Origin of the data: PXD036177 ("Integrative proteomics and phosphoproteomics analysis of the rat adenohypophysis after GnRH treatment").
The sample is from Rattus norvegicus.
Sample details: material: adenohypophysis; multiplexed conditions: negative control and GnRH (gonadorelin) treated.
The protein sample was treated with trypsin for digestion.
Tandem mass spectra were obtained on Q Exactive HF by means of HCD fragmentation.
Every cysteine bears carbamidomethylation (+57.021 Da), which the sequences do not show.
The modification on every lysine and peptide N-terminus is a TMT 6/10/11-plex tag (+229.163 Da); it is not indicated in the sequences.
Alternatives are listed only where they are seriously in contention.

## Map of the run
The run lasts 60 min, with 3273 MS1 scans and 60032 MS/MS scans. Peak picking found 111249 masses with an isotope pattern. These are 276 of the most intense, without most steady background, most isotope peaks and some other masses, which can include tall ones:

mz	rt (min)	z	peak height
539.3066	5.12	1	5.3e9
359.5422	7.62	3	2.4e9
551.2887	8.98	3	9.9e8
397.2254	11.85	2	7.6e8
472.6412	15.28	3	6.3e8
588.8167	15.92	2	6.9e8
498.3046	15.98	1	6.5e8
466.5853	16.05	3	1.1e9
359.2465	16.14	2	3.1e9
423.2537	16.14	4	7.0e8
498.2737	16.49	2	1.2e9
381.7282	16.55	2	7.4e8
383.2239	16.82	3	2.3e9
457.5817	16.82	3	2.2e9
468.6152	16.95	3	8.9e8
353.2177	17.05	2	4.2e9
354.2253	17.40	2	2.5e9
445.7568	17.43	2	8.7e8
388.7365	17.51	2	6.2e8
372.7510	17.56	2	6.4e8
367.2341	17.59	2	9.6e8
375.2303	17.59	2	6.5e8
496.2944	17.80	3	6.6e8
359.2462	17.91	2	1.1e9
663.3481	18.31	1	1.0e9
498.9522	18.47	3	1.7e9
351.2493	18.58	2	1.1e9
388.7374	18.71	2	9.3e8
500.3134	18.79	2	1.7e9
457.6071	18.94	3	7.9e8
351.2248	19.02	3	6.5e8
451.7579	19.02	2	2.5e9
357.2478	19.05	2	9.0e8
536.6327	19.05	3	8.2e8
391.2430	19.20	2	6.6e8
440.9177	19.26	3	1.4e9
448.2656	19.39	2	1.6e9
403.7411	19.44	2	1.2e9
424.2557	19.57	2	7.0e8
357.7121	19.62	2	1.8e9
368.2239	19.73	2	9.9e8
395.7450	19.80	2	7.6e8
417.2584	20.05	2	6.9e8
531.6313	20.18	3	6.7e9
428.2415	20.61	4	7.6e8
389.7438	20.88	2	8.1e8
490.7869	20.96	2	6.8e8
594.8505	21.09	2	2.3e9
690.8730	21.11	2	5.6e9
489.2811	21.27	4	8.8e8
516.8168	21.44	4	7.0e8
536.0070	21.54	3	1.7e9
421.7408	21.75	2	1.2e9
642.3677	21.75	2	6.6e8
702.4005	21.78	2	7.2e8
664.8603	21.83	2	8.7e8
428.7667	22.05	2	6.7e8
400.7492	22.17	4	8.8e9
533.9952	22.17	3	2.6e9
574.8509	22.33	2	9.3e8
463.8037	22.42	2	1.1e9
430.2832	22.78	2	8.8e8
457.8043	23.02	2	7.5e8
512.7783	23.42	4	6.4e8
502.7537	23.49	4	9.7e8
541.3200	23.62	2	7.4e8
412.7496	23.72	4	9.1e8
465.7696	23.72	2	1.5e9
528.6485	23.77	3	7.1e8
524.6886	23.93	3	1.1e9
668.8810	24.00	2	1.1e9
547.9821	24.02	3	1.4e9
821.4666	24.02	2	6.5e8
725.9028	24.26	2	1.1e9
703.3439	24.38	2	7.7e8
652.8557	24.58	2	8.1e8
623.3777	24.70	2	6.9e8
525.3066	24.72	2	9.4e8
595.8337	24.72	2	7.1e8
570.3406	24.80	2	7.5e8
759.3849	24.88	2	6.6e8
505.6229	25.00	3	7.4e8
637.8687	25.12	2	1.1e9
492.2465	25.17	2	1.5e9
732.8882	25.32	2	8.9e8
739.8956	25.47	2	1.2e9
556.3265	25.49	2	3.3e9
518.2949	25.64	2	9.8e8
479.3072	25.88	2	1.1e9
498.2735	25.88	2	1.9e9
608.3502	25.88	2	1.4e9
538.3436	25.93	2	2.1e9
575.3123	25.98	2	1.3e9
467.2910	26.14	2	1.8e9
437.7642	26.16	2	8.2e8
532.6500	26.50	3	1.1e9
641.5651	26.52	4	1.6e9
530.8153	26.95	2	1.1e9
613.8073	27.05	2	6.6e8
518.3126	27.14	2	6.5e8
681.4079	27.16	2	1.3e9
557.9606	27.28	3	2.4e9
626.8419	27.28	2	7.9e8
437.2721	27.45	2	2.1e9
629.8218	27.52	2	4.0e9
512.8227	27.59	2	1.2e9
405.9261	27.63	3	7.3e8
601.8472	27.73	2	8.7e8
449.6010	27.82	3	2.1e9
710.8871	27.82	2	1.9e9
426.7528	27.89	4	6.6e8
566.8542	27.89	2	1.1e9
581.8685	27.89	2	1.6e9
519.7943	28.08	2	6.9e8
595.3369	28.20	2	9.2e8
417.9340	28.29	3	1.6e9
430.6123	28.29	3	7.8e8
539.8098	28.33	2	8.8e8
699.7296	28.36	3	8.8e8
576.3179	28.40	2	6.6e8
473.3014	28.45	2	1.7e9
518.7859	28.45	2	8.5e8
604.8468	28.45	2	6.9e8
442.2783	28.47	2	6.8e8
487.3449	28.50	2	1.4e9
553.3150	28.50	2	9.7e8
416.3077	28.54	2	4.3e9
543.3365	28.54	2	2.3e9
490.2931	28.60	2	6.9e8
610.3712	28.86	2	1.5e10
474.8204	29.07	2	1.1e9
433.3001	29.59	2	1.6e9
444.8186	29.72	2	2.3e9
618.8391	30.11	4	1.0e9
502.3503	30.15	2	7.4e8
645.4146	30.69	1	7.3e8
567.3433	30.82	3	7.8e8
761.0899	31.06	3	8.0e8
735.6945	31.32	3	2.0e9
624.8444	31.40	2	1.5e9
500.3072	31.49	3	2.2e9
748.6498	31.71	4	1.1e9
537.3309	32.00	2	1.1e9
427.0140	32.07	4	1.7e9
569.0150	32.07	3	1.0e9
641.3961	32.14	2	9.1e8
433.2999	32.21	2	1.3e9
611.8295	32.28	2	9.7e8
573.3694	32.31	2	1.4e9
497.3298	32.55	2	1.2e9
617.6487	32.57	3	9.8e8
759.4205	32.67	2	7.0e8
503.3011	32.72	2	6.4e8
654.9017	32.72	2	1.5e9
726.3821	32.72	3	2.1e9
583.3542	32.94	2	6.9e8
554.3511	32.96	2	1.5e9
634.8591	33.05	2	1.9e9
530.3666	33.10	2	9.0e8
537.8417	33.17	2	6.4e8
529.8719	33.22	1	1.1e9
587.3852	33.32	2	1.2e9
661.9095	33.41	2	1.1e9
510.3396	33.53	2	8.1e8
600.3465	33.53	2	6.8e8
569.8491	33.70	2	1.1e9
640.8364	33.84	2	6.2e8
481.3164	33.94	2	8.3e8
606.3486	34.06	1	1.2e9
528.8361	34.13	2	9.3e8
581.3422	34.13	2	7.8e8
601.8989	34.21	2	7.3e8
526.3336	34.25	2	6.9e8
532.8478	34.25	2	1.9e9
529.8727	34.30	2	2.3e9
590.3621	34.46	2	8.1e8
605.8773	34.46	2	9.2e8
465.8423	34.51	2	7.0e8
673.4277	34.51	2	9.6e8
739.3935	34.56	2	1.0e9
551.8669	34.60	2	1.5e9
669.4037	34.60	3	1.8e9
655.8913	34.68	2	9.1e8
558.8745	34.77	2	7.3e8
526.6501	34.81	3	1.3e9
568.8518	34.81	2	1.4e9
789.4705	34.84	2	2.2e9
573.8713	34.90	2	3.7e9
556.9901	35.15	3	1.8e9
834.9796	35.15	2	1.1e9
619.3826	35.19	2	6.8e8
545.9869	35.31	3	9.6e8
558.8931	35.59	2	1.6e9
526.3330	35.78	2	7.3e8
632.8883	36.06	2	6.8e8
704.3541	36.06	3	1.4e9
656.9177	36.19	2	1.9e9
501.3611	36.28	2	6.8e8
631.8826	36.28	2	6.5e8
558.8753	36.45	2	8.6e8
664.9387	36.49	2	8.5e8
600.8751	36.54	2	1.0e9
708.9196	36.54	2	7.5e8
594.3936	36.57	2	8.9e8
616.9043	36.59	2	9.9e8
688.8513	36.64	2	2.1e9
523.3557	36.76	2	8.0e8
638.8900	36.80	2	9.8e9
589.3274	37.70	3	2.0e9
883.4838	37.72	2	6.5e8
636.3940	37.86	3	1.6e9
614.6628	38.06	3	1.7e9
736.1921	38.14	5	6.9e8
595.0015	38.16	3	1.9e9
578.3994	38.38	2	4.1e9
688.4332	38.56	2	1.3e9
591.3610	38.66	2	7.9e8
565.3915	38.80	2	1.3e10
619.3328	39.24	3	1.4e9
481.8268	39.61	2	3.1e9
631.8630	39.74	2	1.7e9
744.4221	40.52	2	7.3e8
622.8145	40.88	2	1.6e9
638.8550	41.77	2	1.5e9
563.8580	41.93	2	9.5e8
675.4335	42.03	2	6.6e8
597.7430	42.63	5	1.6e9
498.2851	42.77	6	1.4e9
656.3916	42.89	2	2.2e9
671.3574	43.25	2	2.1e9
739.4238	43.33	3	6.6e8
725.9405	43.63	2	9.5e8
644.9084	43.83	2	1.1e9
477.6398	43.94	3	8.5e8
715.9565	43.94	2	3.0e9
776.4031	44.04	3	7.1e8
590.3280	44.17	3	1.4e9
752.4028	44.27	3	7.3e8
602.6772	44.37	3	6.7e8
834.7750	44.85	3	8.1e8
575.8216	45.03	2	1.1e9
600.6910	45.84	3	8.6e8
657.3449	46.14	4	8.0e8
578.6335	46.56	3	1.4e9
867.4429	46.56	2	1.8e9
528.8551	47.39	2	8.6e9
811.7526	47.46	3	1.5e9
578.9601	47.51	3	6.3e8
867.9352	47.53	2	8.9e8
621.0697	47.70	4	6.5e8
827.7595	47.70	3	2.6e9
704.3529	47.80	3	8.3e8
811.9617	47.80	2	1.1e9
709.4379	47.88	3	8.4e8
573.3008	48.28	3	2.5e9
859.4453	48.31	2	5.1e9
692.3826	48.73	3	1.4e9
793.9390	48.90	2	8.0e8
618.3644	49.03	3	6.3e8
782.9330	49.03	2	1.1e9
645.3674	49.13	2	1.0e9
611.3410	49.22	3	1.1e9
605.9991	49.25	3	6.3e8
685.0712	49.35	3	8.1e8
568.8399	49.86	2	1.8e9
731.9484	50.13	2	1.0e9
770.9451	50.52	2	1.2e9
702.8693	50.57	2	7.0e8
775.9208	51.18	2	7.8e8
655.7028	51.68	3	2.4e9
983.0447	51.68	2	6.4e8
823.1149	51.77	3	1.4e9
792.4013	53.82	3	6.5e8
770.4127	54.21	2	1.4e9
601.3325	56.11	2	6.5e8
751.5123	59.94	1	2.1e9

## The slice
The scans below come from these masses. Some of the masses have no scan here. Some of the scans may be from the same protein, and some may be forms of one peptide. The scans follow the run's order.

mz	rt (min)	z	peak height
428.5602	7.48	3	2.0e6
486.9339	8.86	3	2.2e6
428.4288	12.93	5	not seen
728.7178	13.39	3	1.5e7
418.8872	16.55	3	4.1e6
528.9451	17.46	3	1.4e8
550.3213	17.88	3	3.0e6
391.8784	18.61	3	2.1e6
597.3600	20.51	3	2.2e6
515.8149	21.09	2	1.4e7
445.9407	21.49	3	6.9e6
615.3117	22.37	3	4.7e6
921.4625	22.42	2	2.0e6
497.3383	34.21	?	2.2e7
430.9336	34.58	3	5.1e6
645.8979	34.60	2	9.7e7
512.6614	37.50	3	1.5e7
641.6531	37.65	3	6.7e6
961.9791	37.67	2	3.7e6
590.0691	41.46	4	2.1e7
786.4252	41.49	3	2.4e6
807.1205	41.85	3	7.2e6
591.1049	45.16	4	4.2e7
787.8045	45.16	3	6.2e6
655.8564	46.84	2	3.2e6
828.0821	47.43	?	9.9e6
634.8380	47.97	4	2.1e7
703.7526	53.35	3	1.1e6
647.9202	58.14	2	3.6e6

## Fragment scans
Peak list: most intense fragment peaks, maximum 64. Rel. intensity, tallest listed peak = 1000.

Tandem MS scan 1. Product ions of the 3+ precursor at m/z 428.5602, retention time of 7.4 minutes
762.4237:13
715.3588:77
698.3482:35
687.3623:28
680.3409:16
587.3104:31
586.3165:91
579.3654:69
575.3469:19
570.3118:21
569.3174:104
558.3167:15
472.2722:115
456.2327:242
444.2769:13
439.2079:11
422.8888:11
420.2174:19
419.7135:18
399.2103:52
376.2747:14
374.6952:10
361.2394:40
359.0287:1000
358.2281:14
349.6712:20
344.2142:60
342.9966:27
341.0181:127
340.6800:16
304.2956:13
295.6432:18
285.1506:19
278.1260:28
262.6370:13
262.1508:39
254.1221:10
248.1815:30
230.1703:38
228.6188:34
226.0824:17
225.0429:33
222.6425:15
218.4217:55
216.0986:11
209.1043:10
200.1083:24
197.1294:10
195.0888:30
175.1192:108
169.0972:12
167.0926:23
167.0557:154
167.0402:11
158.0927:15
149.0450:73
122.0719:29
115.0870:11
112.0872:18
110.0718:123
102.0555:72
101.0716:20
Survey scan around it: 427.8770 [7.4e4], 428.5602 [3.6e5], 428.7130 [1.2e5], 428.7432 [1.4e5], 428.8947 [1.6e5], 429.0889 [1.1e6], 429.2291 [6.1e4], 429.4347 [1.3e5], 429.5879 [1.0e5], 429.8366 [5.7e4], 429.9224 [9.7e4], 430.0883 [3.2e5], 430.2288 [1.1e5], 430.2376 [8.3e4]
Ranked matches: {"NQNELGHSR": 0.99}
Protein: Sidoreflexin (Sfxn2, A6JHN0)
Annotation: 175.1192: y1, 262.1508: y2, 399.2103: y3, 200.1083: y3²⁺, 456.2327: y4, 228.6188: y4²⁺, 569.3174: y5, 344.2142: b1, 472.2722: b2, 586.3165: b3, 715.3588: b4, 158.0927: y1-NH3, 439.2079: y4-NH3, 680.3409: y6-H2O, 340.6800: y6-H2O²⁺, 444.2769: a2, 558.3167: a3, 687.3623: a4, 422.8888: prec-NH3³⁺, 101.0716: imm. Q, 102.0555: imm. E, 110.0718: imm. H, 112.0872: imm. R-NH3, 230.1703: cleaved tag

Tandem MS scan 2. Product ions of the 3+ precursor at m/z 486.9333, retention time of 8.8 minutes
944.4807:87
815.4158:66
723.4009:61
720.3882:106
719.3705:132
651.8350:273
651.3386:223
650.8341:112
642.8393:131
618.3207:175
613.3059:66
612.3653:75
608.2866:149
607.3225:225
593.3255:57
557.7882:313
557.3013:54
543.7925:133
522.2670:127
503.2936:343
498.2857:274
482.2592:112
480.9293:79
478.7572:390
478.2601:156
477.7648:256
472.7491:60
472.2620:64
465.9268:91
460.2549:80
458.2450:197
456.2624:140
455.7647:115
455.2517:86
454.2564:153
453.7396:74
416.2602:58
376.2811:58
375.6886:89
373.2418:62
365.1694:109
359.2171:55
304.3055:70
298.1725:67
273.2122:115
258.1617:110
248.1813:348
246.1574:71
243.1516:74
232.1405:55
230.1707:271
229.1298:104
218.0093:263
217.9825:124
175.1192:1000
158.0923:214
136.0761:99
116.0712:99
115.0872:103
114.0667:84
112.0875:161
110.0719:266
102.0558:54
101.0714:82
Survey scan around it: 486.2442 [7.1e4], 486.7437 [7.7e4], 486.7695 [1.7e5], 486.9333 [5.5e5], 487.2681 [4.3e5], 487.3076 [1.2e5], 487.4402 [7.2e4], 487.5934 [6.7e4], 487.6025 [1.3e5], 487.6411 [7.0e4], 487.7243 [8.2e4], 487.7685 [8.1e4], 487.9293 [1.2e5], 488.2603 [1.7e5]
Ranked matches: {"ERPQTDSAVAR": 0.99}
Protein: R3H domain and coiled-coil containing 1 (R3hcc1, F1LZB0)
Annotation: 175.1192: y1, 246.1574: y2, 416.2602: y4, 503.2936: y5, 618.3207: y6, 719.3705: y7, 944.4807: y9, 472.7491: y9²⁺, 359.2171: b1, 258.1617: b2²⁺, 612.3653: b3, 478.7572: b6²⁺, 522.2670: b7²⁺, 557.7882: b8²⁺, 607.3225: b9²⁺, 642.8393: b10²⁺, 158.0923: y1-NH3, 229.1298: y2-NH3, 498.2857: b2-NH3, 298.1725: b3-NH3²⁺, 723.4009: b4-NH3, 480.9293: prec-H2O³⁺, 101.0714: imm. Q, 102.0558: imm. E, 112.0875: imm. R-NH3, 230.1707: cleaved tag

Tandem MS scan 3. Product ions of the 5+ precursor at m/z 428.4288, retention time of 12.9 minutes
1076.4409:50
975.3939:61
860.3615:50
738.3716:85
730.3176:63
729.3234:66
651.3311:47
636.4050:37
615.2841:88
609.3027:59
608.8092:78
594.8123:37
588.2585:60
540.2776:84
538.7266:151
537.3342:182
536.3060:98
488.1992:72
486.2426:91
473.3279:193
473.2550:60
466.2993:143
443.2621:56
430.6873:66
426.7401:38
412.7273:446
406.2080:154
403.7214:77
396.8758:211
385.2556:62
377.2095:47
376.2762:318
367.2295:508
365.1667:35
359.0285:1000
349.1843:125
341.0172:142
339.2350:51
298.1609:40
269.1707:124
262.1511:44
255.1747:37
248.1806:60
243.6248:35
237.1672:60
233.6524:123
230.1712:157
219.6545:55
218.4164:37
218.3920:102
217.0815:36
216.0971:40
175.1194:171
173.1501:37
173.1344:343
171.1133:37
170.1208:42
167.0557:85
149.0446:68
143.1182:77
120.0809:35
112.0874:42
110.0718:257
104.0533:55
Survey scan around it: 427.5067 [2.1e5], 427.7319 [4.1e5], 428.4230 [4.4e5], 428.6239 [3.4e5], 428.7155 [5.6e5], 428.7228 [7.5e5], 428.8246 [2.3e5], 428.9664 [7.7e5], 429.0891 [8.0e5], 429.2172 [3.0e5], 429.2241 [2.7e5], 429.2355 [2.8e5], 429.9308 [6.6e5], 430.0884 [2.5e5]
Ranked matches: unknown

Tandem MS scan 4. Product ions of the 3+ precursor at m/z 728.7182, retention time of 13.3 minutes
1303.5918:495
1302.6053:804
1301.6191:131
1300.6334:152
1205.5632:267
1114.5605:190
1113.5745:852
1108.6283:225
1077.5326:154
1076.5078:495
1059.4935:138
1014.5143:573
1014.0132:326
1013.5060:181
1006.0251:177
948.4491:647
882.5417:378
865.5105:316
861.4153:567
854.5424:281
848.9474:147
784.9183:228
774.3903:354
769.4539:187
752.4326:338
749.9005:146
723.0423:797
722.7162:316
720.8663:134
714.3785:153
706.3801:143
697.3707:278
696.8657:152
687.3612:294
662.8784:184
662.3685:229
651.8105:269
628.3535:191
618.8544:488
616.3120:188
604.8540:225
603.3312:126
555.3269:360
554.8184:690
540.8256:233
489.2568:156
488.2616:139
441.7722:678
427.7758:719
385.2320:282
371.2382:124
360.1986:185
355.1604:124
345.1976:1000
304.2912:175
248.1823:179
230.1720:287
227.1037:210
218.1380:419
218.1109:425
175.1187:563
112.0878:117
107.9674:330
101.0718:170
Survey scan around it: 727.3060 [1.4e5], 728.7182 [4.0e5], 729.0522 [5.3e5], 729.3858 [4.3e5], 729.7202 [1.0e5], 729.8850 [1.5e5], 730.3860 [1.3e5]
Ranked matches: unassigned

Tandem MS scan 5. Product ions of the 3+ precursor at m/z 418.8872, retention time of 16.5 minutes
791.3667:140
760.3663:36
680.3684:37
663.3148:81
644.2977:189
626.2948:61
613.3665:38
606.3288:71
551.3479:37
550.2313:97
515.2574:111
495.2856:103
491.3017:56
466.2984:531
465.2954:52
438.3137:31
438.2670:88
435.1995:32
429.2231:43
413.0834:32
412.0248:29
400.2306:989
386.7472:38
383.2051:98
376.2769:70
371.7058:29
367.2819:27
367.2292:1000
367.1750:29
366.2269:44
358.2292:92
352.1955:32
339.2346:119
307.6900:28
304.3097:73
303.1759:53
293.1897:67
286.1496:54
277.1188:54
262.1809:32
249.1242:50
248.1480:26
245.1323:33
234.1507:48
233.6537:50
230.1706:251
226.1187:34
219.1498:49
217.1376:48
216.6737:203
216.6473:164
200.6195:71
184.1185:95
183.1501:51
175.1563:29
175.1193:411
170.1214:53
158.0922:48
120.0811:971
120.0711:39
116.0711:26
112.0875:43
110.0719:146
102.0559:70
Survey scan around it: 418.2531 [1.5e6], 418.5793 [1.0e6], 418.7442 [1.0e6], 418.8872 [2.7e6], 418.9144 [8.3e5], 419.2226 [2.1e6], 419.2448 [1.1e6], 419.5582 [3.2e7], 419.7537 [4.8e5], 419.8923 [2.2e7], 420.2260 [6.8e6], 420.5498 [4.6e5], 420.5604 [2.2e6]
Ranked matches: {"AGHPLDMER": 0.75, "anything else": 0.25}
Protein: DNA 3'-5' helicase (Wrn, A0ABK0KWG5), if the peptide is right
Annotation: 175.1193: y1, 435.1995: y3, 550.2313: y4, 663.3148: y5, 760.3663: y6, 358.2292: b2, 495.2856: b3, 248.1480: b3²⁺, 158.0922: y1-NH3, 286.1496: y2-H2O, 102.0559: imm. E, 110.0719: imm. H, 112.0875: imm. R-NH3, 230.1706: cleaved tag
Probable co-eluting peptide: HVFEDPQR (3+), giving 303.1759: y2, 400.2306: y3, 466.2984: b2, 515.2574: y4, 613.3665: b3, 644.2977: y5, 791.3667: y6

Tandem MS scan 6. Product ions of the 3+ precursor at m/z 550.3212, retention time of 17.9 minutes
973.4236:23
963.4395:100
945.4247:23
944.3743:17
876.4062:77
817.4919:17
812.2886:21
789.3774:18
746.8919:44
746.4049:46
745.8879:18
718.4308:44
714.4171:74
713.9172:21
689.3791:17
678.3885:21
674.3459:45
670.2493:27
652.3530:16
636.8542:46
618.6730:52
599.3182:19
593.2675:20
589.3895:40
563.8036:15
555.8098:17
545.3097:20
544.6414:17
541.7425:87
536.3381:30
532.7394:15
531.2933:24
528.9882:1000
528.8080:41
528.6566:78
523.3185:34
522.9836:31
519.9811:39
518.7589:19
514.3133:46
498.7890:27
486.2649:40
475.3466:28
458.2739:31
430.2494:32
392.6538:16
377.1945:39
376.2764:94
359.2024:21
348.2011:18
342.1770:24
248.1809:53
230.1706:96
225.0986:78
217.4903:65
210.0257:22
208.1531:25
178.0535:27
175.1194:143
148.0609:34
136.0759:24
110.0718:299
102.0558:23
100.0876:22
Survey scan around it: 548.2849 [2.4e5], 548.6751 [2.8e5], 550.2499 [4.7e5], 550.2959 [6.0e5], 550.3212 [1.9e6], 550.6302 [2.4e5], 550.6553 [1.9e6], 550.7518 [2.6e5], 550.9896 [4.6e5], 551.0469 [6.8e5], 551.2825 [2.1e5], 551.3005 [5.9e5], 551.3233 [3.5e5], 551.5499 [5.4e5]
Ranked matches: {"M[Oxidation]RPTTVENVK": 0.90}
Protein: DNA 3'-5' helicase (Wrn, A0ABK0KWG5)
Annotation: 376.2764: y1, 475.3466: y2, 589.3895: y3, 718.4308: y4, 817.4919: y5, 528.9882: prec-CH4SO³⁺, 544.6414: prec-NH3³⁺, 102.0558: imm. E, 230.1706: cleaved tag

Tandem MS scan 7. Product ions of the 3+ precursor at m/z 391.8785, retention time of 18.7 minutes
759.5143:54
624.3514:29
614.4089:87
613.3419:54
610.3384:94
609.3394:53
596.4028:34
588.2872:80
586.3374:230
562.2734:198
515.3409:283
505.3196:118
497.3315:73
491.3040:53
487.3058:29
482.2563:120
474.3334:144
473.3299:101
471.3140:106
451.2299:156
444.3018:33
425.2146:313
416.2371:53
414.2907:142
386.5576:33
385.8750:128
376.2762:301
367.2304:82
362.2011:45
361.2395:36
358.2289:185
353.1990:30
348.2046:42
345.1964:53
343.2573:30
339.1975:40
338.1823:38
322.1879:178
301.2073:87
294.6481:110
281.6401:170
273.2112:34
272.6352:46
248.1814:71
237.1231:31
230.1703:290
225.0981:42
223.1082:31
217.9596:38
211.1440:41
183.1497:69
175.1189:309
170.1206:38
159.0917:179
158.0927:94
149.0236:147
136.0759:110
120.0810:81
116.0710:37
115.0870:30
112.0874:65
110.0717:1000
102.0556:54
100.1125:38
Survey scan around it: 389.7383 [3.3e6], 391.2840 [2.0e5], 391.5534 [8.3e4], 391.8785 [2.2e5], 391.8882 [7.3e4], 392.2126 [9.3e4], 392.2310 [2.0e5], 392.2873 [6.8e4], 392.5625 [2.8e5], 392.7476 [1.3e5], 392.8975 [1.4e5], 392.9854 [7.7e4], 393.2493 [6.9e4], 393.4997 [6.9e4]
Ranked matches: {"QLDHEFR": 0.99}
Protein: [F-actin]-monooxygenase MICAL1 (Mical1, D3ZBP4)
Annotation: 175.1189: y1, 322.1879: y2, 451.2299: y3, 588.2872: y4, 294.6481: y4²⁺, 358.2289: b1, 471.3140: b2, 586.3374: b3, 362.2011: b4²⁺, 158.0927: y1-NH3, 353.1990: b4-H2O²⁺, 385.8750: prec-H2O³⁺, 102.0556: imm. E, 110.0717: imm. H, 112.0874: imm. R-NH3, 120.0810: imm. F, 230.1703: cleaved tag

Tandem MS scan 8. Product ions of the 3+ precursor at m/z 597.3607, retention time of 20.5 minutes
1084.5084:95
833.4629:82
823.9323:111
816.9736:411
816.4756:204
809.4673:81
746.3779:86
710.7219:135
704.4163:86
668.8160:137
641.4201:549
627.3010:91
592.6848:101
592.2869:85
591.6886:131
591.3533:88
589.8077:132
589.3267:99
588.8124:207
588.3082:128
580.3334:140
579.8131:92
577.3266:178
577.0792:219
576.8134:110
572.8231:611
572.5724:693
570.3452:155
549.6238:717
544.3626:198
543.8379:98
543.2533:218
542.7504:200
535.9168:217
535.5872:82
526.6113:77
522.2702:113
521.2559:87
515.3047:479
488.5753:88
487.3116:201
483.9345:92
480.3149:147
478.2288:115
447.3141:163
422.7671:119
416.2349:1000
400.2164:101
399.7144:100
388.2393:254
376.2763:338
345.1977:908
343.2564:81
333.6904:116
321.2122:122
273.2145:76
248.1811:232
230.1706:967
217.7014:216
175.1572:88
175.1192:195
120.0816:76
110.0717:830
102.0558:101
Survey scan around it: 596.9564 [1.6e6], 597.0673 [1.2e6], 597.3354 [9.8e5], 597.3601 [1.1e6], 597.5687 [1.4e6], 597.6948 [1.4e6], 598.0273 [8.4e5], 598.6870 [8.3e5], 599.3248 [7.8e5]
Ranked matches: {"QKELEQEAK": 0.90}
Protein: Microfibrillar-associated protein 1A (Mfap1a, D4ACM9)
Annotation: 376.2763: y1, 447.3141: y2, 704.4163: y4, 833.4629: y5, 422.7671: b3²⁺, 543.8379: b5²⁺, 591.3533: prec-H2O³⁺, 591.6886: prec-NH3³⁺, 102.0558: imm. E, 230.1706: cleaved tag

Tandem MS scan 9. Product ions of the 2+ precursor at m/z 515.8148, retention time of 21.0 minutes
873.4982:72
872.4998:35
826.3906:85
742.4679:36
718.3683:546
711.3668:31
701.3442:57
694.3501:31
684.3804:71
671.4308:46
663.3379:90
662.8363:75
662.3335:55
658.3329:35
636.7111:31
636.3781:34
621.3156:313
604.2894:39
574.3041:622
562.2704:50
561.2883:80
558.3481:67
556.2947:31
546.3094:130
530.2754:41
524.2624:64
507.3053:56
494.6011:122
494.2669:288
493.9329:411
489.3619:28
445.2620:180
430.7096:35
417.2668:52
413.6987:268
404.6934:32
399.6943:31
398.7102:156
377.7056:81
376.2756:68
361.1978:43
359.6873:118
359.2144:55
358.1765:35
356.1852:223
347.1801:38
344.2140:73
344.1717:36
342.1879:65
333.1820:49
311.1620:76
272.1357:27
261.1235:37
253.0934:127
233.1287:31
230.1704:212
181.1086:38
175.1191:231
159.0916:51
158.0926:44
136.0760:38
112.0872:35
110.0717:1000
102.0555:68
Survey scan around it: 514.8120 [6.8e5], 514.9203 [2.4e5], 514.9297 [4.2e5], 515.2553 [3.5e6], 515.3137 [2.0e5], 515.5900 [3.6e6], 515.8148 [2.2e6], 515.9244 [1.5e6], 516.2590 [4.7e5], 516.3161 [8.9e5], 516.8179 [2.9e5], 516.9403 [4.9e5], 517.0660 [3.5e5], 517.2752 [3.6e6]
Ranked matches: {"SQLLANR": 0.90}
Protein: Proprotein convertase subtilisin/kexin type 5 (Pcsk5, P41413)
Annotation: 175.1191: y1, 445.2620: b2, 558.3481: b3, 671.4308: b4, 742.4679: b5, 158.0926: y1-NH3, 272.1357: y2-NH3, 342.1879: y3-H2O, 417.2668: a2, 507.3053: prec-NH3²⁺, 112.0872: imm. R-NH3, 230.1704: cleaved tag
Probable co-eluting peptide: NTEHDPPYWR (3+), giving 361.1978: y2, 524.2624: y3, 574.3041: b3, 621.3156: y4, 711.3668: b4, 718.3683: y5, 826.3906: b5

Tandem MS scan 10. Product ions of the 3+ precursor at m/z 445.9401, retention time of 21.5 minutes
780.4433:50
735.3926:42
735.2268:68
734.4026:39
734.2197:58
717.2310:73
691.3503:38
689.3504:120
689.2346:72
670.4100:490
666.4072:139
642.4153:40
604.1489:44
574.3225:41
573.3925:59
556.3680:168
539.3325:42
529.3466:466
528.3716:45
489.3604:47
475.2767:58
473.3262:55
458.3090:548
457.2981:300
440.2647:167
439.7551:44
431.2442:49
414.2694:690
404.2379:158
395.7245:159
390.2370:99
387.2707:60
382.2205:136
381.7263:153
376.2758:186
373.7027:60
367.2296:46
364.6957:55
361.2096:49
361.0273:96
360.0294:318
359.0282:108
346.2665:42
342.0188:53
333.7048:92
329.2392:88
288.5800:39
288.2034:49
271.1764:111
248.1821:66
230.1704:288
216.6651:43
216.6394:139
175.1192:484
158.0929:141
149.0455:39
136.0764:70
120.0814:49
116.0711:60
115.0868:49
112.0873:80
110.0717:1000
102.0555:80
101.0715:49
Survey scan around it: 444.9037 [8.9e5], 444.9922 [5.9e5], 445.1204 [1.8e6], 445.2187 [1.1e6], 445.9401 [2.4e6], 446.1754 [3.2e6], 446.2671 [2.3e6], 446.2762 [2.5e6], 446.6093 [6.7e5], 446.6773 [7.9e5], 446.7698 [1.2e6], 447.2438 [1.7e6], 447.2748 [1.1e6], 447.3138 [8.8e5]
Ranked matches: {"VQVNHAAVLR": 0.99}
Protein: deoxyribose-phosphate aldolase (Dera, F1M1H0)
Annotation: 175.1192: y1, 288.2034: y2, 387.2707: y3, 458.3090: y4, 529.3466: y5, 666.4072: y6, 333.7048: y6²⁺, 780.4433: y7, 440.2647: y8²⁺, 329.2392: b1, 457.2981: b2, 556.3680: b3, 670.4100: b4, 404.2379: b5²⁺, 439.7551: b6²⁺, 475.2767: b7²⁺, 158.0929: y1-NH3, 271.1764: y2-NH3, 395.7245: b5-NH3²⁺, 431.2442: b6-NH3²⁺, 528.3716: a3, 642.4153: a4, 101.0715: imm. Q, 110.0717: imm. H, 112.0873: imm. R-NH3, 230.1704: cleaved tag

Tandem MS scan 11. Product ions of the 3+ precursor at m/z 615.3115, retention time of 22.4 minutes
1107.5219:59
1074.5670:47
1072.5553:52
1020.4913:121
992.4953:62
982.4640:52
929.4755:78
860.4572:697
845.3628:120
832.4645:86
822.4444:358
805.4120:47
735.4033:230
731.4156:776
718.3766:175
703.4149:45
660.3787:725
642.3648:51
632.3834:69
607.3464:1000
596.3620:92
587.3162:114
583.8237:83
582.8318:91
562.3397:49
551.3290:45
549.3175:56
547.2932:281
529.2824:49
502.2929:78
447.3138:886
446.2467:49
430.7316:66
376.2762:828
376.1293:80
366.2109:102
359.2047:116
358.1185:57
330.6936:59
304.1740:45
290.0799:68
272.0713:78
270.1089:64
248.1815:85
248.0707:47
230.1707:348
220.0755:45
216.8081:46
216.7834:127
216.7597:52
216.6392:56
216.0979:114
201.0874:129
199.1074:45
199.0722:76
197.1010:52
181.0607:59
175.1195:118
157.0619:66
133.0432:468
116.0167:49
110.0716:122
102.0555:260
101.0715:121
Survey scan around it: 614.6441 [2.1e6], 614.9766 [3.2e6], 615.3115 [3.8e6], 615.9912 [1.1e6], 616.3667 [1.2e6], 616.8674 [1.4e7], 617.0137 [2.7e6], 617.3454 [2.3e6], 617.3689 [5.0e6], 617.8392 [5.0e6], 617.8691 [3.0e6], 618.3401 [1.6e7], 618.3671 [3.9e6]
Ranked matches: {"ESTLAECSQCAK via the M+2 peak": 0.99}
Protein: Chloride channel CLIC-like protein 1 (Clcc1, Q9WU61)
Annotation: 376.2762: y1, 447.3138: y2, 607.3464: y3, 304.1740: y3²⁺, 735.4033: y4, 982.4640: y6, 446.2467: b2, 547.2932: b3, 660.3787: b4, 731.4156: b5, 860.4572: b6, 1020.4913: b7, 1107.5219: b8, 718.3766: y4-NH3, 805.4120: y5-NH3, 529.2824: b3-H2O, 642.3648: b4-H2O, 632.3834: a4, 832.4645: a6, 992.4953: a7, 201.0874: AE internal, 216.0979: SQ internal, 220.0755: CS-CO internal, 248.0707: CS internal, 272.0713: EC-H2O internal, 290.0799: EC internal, 358.1185: CSQ-H2O internal, 376.1293: CSQ internal, 101.0715: imm. Q, 102.0555: imm. E, 133.0432: imm. C(cam), 230.1707: cleaved tag

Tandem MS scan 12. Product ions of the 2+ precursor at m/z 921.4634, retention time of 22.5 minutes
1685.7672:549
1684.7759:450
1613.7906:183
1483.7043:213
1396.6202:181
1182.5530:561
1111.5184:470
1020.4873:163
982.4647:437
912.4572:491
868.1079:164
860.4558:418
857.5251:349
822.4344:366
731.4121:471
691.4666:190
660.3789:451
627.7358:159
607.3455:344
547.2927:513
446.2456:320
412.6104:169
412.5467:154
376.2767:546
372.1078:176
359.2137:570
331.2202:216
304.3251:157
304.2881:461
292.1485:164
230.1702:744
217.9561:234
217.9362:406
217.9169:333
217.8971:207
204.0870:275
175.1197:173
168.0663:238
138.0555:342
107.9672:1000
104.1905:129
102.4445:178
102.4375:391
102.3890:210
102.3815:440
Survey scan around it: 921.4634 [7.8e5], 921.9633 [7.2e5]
Ranked matches: {"ESTLAECSQCAK": 0.99}
Protein: Chloride channel CLIC-like protein 1 (Clcc1, Q9WU61)
Annotation: 376.2767: y1, 607.3455: y3, 822.4344: y5, 982.4647: y6, 1111.5184: y7, 1182.5530: y8, 1483.7043: y11, 359.2137: b1, 446.2456: b2, 547.2927: b3, 660.3789: b4, 731.4121: b5, 860.4558: b6, 1020.4873: b7, 331.2202: a1, 912.4572: prec-H2O²⁺, 230.1702: cleaved tag

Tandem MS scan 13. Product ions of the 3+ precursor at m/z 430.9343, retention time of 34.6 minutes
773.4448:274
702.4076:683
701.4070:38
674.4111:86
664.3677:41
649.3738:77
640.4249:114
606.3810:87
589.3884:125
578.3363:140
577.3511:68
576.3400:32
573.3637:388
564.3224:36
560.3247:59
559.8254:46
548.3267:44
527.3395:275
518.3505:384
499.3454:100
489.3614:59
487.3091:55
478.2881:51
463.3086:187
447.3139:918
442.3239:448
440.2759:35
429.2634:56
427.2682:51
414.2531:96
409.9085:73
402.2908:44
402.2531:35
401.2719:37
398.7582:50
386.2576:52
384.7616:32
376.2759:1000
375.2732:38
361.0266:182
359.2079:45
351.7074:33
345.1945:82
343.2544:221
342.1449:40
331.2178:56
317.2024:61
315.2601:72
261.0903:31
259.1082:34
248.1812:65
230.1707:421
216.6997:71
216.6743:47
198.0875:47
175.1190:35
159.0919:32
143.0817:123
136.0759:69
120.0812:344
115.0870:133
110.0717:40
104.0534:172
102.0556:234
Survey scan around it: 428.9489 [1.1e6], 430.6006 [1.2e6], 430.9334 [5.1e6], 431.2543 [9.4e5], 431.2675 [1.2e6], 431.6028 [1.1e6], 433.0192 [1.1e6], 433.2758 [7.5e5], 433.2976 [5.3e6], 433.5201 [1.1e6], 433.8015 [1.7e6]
Ranked matches: {"IVMEAAAK": 0.99}
Protein: Aldehyde dehydrogenase family 3 member A2 (Aldh3a2, P30839)
Annotation: 376.2759: y1, 447.3139: y2, 518.3505: y3, 589.3884: y4, 343.2544: b1, 442.3239: b2, 573.3637: b3, 702.4076: b4, 773.4448: b5, 701.4070: y5-NH3, 315.2601: a1, 674.4111: a4, 115.0870: AA-CO internal, 143.0817: AA internal, 261.0903: ME internal, 102.0556: imm. E, 104.0534: imm. M, 230.1707: cleaved tag

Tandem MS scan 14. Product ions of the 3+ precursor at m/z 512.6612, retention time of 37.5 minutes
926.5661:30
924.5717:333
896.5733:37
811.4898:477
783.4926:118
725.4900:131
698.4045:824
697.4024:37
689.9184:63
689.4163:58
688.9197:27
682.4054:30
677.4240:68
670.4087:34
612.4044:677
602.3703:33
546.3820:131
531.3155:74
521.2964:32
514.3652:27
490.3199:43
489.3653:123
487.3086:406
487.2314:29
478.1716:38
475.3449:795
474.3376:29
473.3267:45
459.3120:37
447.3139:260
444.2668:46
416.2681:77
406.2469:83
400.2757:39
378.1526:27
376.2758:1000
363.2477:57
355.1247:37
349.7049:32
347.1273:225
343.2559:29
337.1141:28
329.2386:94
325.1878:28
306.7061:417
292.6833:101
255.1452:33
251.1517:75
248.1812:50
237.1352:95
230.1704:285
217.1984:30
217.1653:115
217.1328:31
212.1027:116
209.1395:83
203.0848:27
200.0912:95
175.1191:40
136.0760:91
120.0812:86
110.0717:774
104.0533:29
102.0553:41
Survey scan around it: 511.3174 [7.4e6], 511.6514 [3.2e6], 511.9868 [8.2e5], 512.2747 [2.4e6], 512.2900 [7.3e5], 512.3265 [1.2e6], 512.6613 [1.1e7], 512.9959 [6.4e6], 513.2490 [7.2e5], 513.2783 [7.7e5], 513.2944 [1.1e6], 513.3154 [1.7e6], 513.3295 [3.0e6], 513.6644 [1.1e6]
Ranked matches: {"VSAPNLLHVK": 0.99}
Protein: Ribosome quality control complex subunit NEMF (Nemf, A0A8I6A2E1)
Annotation: 376.2758: y1, 475.3449: y2, 612.4044: y3, 306.7061: y3²⁺, 725.4900: y4, 363.2477: y4²⁺, 329.2386: b1, 416.2681: b2, 487.3086: b3, 698.4045: b5, 811.4898: b6, 924.5717: b7, 531.3155: b8²⁺, 459.3120: a3, 670.4087: a5, 783.4926: a6, 896.5733: a7, 209.1395: HV-CO internal, 212.1027: PN internal, 237.1352: HV internal, 251.1517: LH internal, 325.1878: PNL internal, 110.0717: imm. H, 230.1704: cleaved tag

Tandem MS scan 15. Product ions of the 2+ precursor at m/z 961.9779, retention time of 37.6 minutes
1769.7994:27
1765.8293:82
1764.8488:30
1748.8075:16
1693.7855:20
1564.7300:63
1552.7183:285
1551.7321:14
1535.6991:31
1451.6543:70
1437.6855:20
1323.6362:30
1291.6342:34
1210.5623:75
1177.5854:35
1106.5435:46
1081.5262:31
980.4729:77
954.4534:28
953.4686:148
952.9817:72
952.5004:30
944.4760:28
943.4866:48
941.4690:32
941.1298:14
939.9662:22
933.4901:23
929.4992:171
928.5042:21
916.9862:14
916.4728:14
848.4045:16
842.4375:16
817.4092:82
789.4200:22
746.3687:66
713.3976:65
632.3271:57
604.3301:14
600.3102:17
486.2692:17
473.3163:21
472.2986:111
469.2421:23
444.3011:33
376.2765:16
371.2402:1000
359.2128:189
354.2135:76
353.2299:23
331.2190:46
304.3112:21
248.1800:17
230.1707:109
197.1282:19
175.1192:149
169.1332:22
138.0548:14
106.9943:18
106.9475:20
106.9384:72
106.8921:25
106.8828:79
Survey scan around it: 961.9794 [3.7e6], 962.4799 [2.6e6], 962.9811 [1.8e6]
Ranked matches: {"EICNAYTELNDPVR": 0.99}
Protein: Lysine--tRNA ligase (Kars1, Q5XIM7)
Annotation: 175.1192: y1, 371.2402: y3, 486.2692: y4, 600.3102: y5, 713.3976: y6, 842.4375: y7, 943.4866: y8, 1106.5435: y9, 1177.5854: y10, 1291.6342: y11, 1451.6543: y12, 1564.7300: y13, 359.2128: b1, 472.2986: b2, 632.3271: b3, 746.3687: b4, 817.4092: b5, 980.4729: b6, 1081.5262: b7, 1210.5623: b8, 1323.6362: b9, 1437.6855: b10, 1552.7183: b11, 353.2299: y3-H2O, 354.2135: y3-NH3, 469.2421: y4-NH3, 1535.6991: b11-NH3, 331.2190: a1, 444.3011: a2, 604.3301: a3, 952.9817: prec-H2O²⁺, 953.4686: prec-NH3²⁺, 169.1332: PV-CO internal, 197.1282: PV internal, 230.1707: cleaved tag

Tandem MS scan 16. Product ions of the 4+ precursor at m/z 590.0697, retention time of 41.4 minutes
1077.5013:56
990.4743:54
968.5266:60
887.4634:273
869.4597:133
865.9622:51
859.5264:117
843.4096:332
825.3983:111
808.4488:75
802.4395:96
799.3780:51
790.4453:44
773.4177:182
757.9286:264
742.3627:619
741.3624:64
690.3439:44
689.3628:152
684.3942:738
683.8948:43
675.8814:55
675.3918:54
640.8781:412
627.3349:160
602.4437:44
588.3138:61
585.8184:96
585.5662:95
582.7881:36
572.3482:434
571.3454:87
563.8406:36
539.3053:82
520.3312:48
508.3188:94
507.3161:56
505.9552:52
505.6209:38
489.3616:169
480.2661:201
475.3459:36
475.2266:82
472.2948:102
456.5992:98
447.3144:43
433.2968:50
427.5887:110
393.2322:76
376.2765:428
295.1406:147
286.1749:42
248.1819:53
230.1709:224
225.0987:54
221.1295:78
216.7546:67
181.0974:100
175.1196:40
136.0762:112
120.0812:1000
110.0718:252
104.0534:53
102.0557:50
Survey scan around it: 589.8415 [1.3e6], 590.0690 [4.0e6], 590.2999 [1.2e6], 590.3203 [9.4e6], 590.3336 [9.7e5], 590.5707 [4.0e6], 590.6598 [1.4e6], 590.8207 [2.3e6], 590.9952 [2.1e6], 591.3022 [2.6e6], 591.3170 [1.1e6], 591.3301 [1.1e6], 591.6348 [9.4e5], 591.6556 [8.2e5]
Ranked matches: {"YSFDTFSHQRPCLLK": 0.99}
Protein: Aldehyde dehydrogenase family 3 member A2 (Aldh3a2, P30839)
Annotation: 376.2765: y1, 489.3616: y2, 602.4437: y3, 859.5264: y5, 508.3188: y6²⁺, 572.3482: y7²⁺, 640.8781: y8²⁺, 427.5887: y8³⁺, 684.3942: y9²⁺, 456.5992: y9³⁺, 757.9286: y10²⁺, 505.6209: y10³⁺, 808.4488: y11²⁺, 539.3053: y11³⁺, 865.9622: y12²⁺, 393.2322: b1, 480.2661: b2, 627.3349: b3, 742.3627: b4, 843.4096: b5, 990.4743: b6, 1077.5013: b7, 563.8406: y7-NH3²⁺, 675.3918: y9-H2O²⁺, 675.8814: y9-NH3²⁺, 825.3983: b5-H2O, 741.3624: b10-NH3²⁺, 585.5662: prec-H2O⁴⁺, 225.0987: SH internal, 110.0718: imm. H, 120.0812: imm. F, 136.0762: imm. Y, 230.1709: cleaved tag, 505.9552: y10³⁺+i, 585.8184: prec-H2O⁴⁺+i

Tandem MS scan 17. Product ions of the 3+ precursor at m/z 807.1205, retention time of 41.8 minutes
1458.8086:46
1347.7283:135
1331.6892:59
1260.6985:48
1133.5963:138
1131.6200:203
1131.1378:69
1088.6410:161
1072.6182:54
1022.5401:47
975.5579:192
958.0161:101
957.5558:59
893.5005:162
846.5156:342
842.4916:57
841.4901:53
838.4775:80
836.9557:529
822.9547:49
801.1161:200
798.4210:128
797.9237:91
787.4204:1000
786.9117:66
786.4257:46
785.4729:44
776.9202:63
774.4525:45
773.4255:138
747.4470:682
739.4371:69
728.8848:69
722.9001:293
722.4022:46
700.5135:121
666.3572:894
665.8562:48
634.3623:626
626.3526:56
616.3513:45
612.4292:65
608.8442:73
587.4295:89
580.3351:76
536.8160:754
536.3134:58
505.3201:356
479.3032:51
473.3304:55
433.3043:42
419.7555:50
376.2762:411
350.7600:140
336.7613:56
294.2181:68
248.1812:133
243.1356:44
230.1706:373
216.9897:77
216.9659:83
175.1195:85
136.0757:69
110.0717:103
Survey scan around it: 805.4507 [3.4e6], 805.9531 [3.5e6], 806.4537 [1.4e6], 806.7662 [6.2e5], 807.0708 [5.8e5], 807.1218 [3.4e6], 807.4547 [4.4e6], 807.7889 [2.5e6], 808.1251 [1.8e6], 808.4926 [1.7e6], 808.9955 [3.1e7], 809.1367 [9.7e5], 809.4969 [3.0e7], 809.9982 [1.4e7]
Ranked matches: {"KLPCDSGDLEVIEEK": 0.99}
Protein: Ribosome quality control complex subunit NEMF (Nemf, A0A8I6A2E1)
Annotation: 376.2762: y1, 505.3201: y2, 634.3623: y3, 747.4470: y4, 846.5156: y5, 975.5579: y6, 1088.6410: y7, 1260.6985: y9, 1347.7283: y10, 587.4295: b1, 294.2181: b1²⁺, 700.5135: b2, 350.7600: b2²⁺, 479.3032: b4²⁺, 1072.6182: b5, 536.8160: b5²⁺, 580.3351: b6²⁺, 608.8442: b7²⁺, 666.3572: b8²⁺, 722.9001: b9²⁺, 787.4204: b10²⁺, 836.9557: b11²⁺, 893.5005: b12²⁺, 958.0161: b13²⁺, 1022.5401: b14²⁺, 616.3513: y3-H2O, 957.5558: y6-H2O, 536.3134: y7-NH3²⁺, 665.8562: y10-NH3²⁺, 801.1161: prec-H2O³⁺, 243.1356: LE internal, 230.1706: cleaved tag

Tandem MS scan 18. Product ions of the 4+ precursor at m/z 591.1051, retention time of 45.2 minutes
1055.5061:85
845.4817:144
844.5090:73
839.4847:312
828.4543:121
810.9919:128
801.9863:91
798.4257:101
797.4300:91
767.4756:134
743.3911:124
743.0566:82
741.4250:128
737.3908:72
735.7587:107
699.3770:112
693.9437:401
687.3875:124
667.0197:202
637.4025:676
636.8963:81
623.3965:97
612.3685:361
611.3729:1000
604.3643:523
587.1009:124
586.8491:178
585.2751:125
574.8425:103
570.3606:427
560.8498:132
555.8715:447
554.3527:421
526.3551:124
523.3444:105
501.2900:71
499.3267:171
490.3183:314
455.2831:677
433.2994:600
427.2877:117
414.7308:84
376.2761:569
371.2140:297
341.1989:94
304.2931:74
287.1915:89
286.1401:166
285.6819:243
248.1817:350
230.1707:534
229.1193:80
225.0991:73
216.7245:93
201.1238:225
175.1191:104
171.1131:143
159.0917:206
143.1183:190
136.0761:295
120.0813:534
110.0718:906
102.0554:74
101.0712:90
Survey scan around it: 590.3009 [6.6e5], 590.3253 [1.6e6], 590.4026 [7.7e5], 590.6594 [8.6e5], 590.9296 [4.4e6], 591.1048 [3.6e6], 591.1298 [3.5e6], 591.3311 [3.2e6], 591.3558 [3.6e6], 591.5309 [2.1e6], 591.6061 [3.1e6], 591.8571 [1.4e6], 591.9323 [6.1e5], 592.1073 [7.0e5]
Ranked matches: {"EKPLALYIFSHNNK": 0.99}
Protein: Aldehyde dehydrogenase family 3 member A2 (Aldh3a2, P30839)
Annotation: 376.2761: y1, 490.3183: y2, 604.3643: y3, 741.4250: y4, 371.2140: y4²⁺, 828.4543: y5, 414.7308: y5²⁺, 499.3267: b5²⁺, 555.8715: b6²⁺, 637.4025: b7²⁺, 693.9437: b8²⁺, 767.4756: b9²⁺, 810.9919: b10²⁺, 801.9863: b10-H2O²⁺, 586.8491: prec-NH3⁴⁺, 102.0554: imm. E, 110.0718: imm. H, 120.0813: imm. F, 136.0761: imm. Y, 230.1707: cleaved tag, 587.1009: prec-NH3⁴⁺+i

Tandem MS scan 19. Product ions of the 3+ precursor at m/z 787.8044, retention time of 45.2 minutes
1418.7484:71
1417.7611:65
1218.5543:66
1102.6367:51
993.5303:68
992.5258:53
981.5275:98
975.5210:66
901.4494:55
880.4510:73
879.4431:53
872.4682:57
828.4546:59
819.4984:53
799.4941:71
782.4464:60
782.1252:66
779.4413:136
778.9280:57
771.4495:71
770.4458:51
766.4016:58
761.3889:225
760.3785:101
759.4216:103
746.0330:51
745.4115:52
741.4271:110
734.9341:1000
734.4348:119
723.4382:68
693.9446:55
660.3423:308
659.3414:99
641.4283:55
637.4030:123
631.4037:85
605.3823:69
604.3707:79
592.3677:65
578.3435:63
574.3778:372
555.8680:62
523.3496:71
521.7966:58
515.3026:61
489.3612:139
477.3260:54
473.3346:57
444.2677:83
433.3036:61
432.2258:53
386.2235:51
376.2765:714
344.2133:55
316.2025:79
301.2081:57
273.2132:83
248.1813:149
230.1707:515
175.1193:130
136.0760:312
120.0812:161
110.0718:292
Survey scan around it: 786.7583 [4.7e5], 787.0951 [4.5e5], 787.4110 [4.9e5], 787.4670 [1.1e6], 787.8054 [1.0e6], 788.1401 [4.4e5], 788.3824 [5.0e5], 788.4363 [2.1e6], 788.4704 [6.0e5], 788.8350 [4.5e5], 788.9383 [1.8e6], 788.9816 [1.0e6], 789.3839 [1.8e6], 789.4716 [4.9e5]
The same neutral mass as scan 18, in a different charge state and at about the same time. Shared peaks include that scan's b6²⁺, b7²⁺, b8²⁺, y1, y3, y4 and y5.
Ranked matches: {"EKPLALYIFSHNNK": 0.99}
Protein: Aldehyde dehydrogenase family 3 member A2 (Aldh3a2, P30839)
Annotation: 376.2765: y1, 604.3707: y3, 741.4271: y4, 828.4546: y5, 975.5210: y6, 555.8680: b6²⁺, 637.4030: b7²⁺, 693.9446: b8²⁺, 1417.7611: y10-H2O, 1418.7484: y10-NH3, 782.1252: prec-NH3³⁺, 110.0718: imm. H, 120.0812: imm. F, 136.0760: imm. Y, 230.1707: cleaved tag

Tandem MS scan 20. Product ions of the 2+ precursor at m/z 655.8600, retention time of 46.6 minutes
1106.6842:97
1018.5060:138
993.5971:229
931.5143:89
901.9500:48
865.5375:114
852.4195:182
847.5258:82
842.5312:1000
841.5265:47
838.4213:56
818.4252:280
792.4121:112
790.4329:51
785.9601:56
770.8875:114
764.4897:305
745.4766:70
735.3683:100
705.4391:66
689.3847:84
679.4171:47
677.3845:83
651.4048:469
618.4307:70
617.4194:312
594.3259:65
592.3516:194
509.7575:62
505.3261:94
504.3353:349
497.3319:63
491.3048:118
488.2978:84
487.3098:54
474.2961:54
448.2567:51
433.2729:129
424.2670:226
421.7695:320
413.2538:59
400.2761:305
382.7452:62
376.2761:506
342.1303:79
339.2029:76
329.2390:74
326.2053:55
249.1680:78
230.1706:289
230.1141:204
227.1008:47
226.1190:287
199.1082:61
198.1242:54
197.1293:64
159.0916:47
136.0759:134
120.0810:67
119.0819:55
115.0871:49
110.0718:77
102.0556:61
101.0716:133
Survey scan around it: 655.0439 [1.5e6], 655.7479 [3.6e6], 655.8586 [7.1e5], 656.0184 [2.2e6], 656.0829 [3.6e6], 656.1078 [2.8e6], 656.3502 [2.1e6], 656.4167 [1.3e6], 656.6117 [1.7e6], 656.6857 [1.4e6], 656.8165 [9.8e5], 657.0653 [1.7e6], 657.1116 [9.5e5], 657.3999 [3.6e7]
Ranked matches: unknown

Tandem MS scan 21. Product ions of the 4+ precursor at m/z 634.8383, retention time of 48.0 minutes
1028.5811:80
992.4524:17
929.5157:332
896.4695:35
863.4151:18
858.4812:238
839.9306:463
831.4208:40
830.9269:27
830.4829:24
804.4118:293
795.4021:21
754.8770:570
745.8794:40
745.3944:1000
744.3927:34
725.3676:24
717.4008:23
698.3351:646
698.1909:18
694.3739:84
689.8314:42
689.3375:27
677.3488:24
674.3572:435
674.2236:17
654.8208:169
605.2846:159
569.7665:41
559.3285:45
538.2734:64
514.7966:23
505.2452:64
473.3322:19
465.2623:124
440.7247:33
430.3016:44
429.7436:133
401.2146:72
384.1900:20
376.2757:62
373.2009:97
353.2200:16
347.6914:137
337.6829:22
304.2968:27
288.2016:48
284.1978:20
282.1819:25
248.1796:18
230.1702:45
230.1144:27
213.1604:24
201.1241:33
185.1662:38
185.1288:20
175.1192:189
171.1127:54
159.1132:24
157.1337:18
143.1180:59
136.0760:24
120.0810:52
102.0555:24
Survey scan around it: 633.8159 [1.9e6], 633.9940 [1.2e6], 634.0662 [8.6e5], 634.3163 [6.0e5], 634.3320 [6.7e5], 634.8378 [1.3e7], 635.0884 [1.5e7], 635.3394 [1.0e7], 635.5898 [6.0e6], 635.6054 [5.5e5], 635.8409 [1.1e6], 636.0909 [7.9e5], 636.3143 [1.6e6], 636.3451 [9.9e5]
Ranked matches: {"TVEDAIAVLSVAEEADRHPER": 0.99}
Protein: Uncharacterized protein RGD1310931_predicted (Ccdc124, A6K9Y9)
Annotation: 175.1192: y1, 401.2146: y3, 538.2734: y4, 694.3739: y5, 347.6914: y5²⁺, 440.7247: y7²⁺, 505.2452: y8²⁺, 569.7665: y9²⁺, 605.2846: y10²⁺, 654.8208: y11²⁺, 698.3351: y12²⁺, 754.8770: y13²⁺, 804.4118: y14²⁺, 839.9306: y15²⁺, 896.4695: y16²⁺, 559.3285: b3, 674.3572: b4, 745.3944: b5, 858.4812: b6, 929.5157: b7, 1028.5811: b8, 384.1900: y3-NH3, 677.3488: y5-NH3, 863.4151: y7-NH3, 992.4524: y8-NH3, 745.8794: y13-H2O²⁺, 795.4021: y14-H2O²⁺, 830.9269: y15-H2O²⁺, 831.4208: y15-NH3²⁺, 717.4008: a5, 830.4829: a6, 143.1180: AV-CO internal, 157.1337: AI-CO internal, 171.1127: AV internal, 185.1288: AI internal, 185.1662: VL-CO internal, 201.1241: LS internal, 213.1604: VL internal, 284.1978: IAV internal, 102.0555: imm. E, 230.1702: cleaved tag

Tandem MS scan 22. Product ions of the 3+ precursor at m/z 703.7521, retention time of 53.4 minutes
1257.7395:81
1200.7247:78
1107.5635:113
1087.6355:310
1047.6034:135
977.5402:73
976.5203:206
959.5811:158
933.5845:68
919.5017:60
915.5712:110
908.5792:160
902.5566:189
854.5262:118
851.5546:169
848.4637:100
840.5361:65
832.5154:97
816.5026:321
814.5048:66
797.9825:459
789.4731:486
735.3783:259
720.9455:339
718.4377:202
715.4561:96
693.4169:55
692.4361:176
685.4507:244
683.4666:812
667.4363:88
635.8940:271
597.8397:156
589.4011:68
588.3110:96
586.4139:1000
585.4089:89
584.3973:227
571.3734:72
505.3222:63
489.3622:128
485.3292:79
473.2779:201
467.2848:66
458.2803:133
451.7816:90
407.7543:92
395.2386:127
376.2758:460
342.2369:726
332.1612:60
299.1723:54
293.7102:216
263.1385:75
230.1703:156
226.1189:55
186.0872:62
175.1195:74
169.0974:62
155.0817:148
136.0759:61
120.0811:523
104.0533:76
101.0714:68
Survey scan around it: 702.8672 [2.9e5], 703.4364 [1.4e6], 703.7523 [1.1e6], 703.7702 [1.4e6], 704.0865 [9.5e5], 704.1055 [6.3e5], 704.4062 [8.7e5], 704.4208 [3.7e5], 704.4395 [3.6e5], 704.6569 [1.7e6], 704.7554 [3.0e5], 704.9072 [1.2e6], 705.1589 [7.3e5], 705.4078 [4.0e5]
Ranked matches: {"ALAVTFTNFVTEPLK": 0.99}
Protein: Chloride channel CLIC-like protein 1 (Clcc1, Q9WU61)
Annotation: 376.2758: y1, 489.3622: y2, 586.4139: y3, 293.7102: y3²⁺, 715.4561: y4, 816.5026: y5, 915.5712: y6, 485.3292: b3, 584.3973: b4, 685.4507: b5, 832.5154: b6, 1047.6034: b8, 667.4363: b5-H2O, 814.5048: b6-H2O, 120.0811: imm. F, 230.1703: cleaved tag
Probable co-eluting peptide: LFVEALGQIGPAPPLK (3+), giving 683.4666: y4, 718.4377: b4, 789.4731: b5, 851.5546: y6, 902.5566: b6, 908.5792: y7, 959.5811: b7, 1087.6355: b8, 1200.7247: b9, 1257.7395: b10

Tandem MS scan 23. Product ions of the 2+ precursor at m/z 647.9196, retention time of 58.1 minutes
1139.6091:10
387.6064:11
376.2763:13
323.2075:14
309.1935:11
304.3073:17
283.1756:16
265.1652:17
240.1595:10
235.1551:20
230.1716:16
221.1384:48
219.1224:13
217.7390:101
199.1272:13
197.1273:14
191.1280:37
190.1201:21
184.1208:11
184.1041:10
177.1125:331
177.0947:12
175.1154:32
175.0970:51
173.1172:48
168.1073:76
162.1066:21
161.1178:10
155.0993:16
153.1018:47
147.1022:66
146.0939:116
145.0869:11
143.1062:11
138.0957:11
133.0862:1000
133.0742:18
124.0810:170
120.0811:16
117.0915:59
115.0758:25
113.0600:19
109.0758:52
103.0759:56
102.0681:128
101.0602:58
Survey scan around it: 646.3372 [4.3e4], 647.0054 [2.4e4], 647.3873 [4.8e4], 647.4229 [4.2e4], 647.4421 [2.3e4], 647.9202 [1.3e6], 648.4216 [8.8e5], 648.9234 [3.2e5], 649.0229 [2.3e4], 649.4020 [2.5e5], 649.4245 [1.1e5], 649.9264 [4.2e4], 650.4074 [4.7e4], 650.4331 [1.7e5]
Ranked matches: unassigned

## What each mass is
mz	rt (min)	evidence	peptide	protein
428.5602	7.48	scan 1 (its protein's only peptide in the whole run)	NQNELGHSR	Sfxn2 (rests on one peptide)
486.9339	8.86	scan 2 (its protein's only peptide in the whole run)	ERPQTDSAVAR	R3hcc1 (rests on one peptide)
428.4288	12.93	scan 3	no label	-
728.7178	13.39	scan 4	no label	-
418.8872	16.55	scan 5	AGHPLDMER (uncertain)	Wrn, if the peptide is right
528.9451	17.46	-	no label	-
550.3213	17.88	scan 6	M[Oxidation]RPTTVENVK	Wrn
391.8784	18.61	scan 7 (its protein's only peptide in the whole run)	QLDHEFR	Mical1 (rests on one peptide)
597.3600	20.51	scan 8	QKELEQEAK	Mfap1a
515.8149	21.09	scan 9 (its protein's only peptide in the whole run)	SQLLANR	Pcsk5 (rests on one peptide)
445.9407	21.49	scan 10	VQVNHAAVLR	Dera
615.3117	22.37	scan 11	ESTLAECSQCAK via the M+2 peak	Clcc1
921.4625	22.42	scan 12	ESTLAECSQCAK	Clcc1
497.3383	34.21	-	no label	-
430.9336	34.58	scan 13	IVMEAAAK	Aldh3a2
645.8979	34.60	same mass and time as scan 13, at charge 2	IVMEAAAK	Aldh3a2
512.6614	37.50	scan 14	VSAPNLLHVK	Nemf
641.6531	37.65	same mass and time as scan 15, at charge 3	EICNAYTELNDPVR	Kars1
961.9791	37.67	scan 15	EICNAYTELNDPVR	Kars1
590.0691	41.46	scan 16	YSFDTFSHQRPCLLK	Aldh3a2
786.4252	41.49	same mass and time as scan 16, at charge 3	YSFDTFSHQRPCLLK	Aldh3a2
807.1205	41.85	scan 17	KLPCDSGDLEVIEEK	Nemf
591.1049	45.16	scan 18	EKPLALYIFSHNNK	Aldh3a2
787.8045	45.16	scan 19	EKPLALYIFSHNNK	Aldh3a2
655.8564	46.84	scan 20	no label	-
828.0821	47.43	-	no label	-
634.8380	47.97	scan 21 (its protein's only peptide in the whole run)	TVEDAIAVLSVAEEADRHPER	Ccdc124 (rests on one peptide)
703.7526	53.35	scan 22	ALAVTFTNFVTEPLK	Clcc1
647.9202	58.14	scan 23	no label	-

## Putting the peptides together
- Scans 11, 12 and 22: 2 peptides of Chloride channel CLIC-like protein 1 (Clcc1, Q9WU61). These scans cover residues 299-313 and 480-491 of its 541 residues.
- Scans 13, 16, 18 and 19: 3 peptides of Aldehyde dehydrogenase family 3 member A2 (Aldh3a2, P30839). These scans cover residues 192-199, 356-369 and 414-428 of its 484 residues.
- Scans 14 and 17: 2 peptides of Ribosome quality control complex subunit NEMF (Nemf, A0A8I6A2E1). These scans cover residues 818-832 and 1054-1063 of its 1065 residues.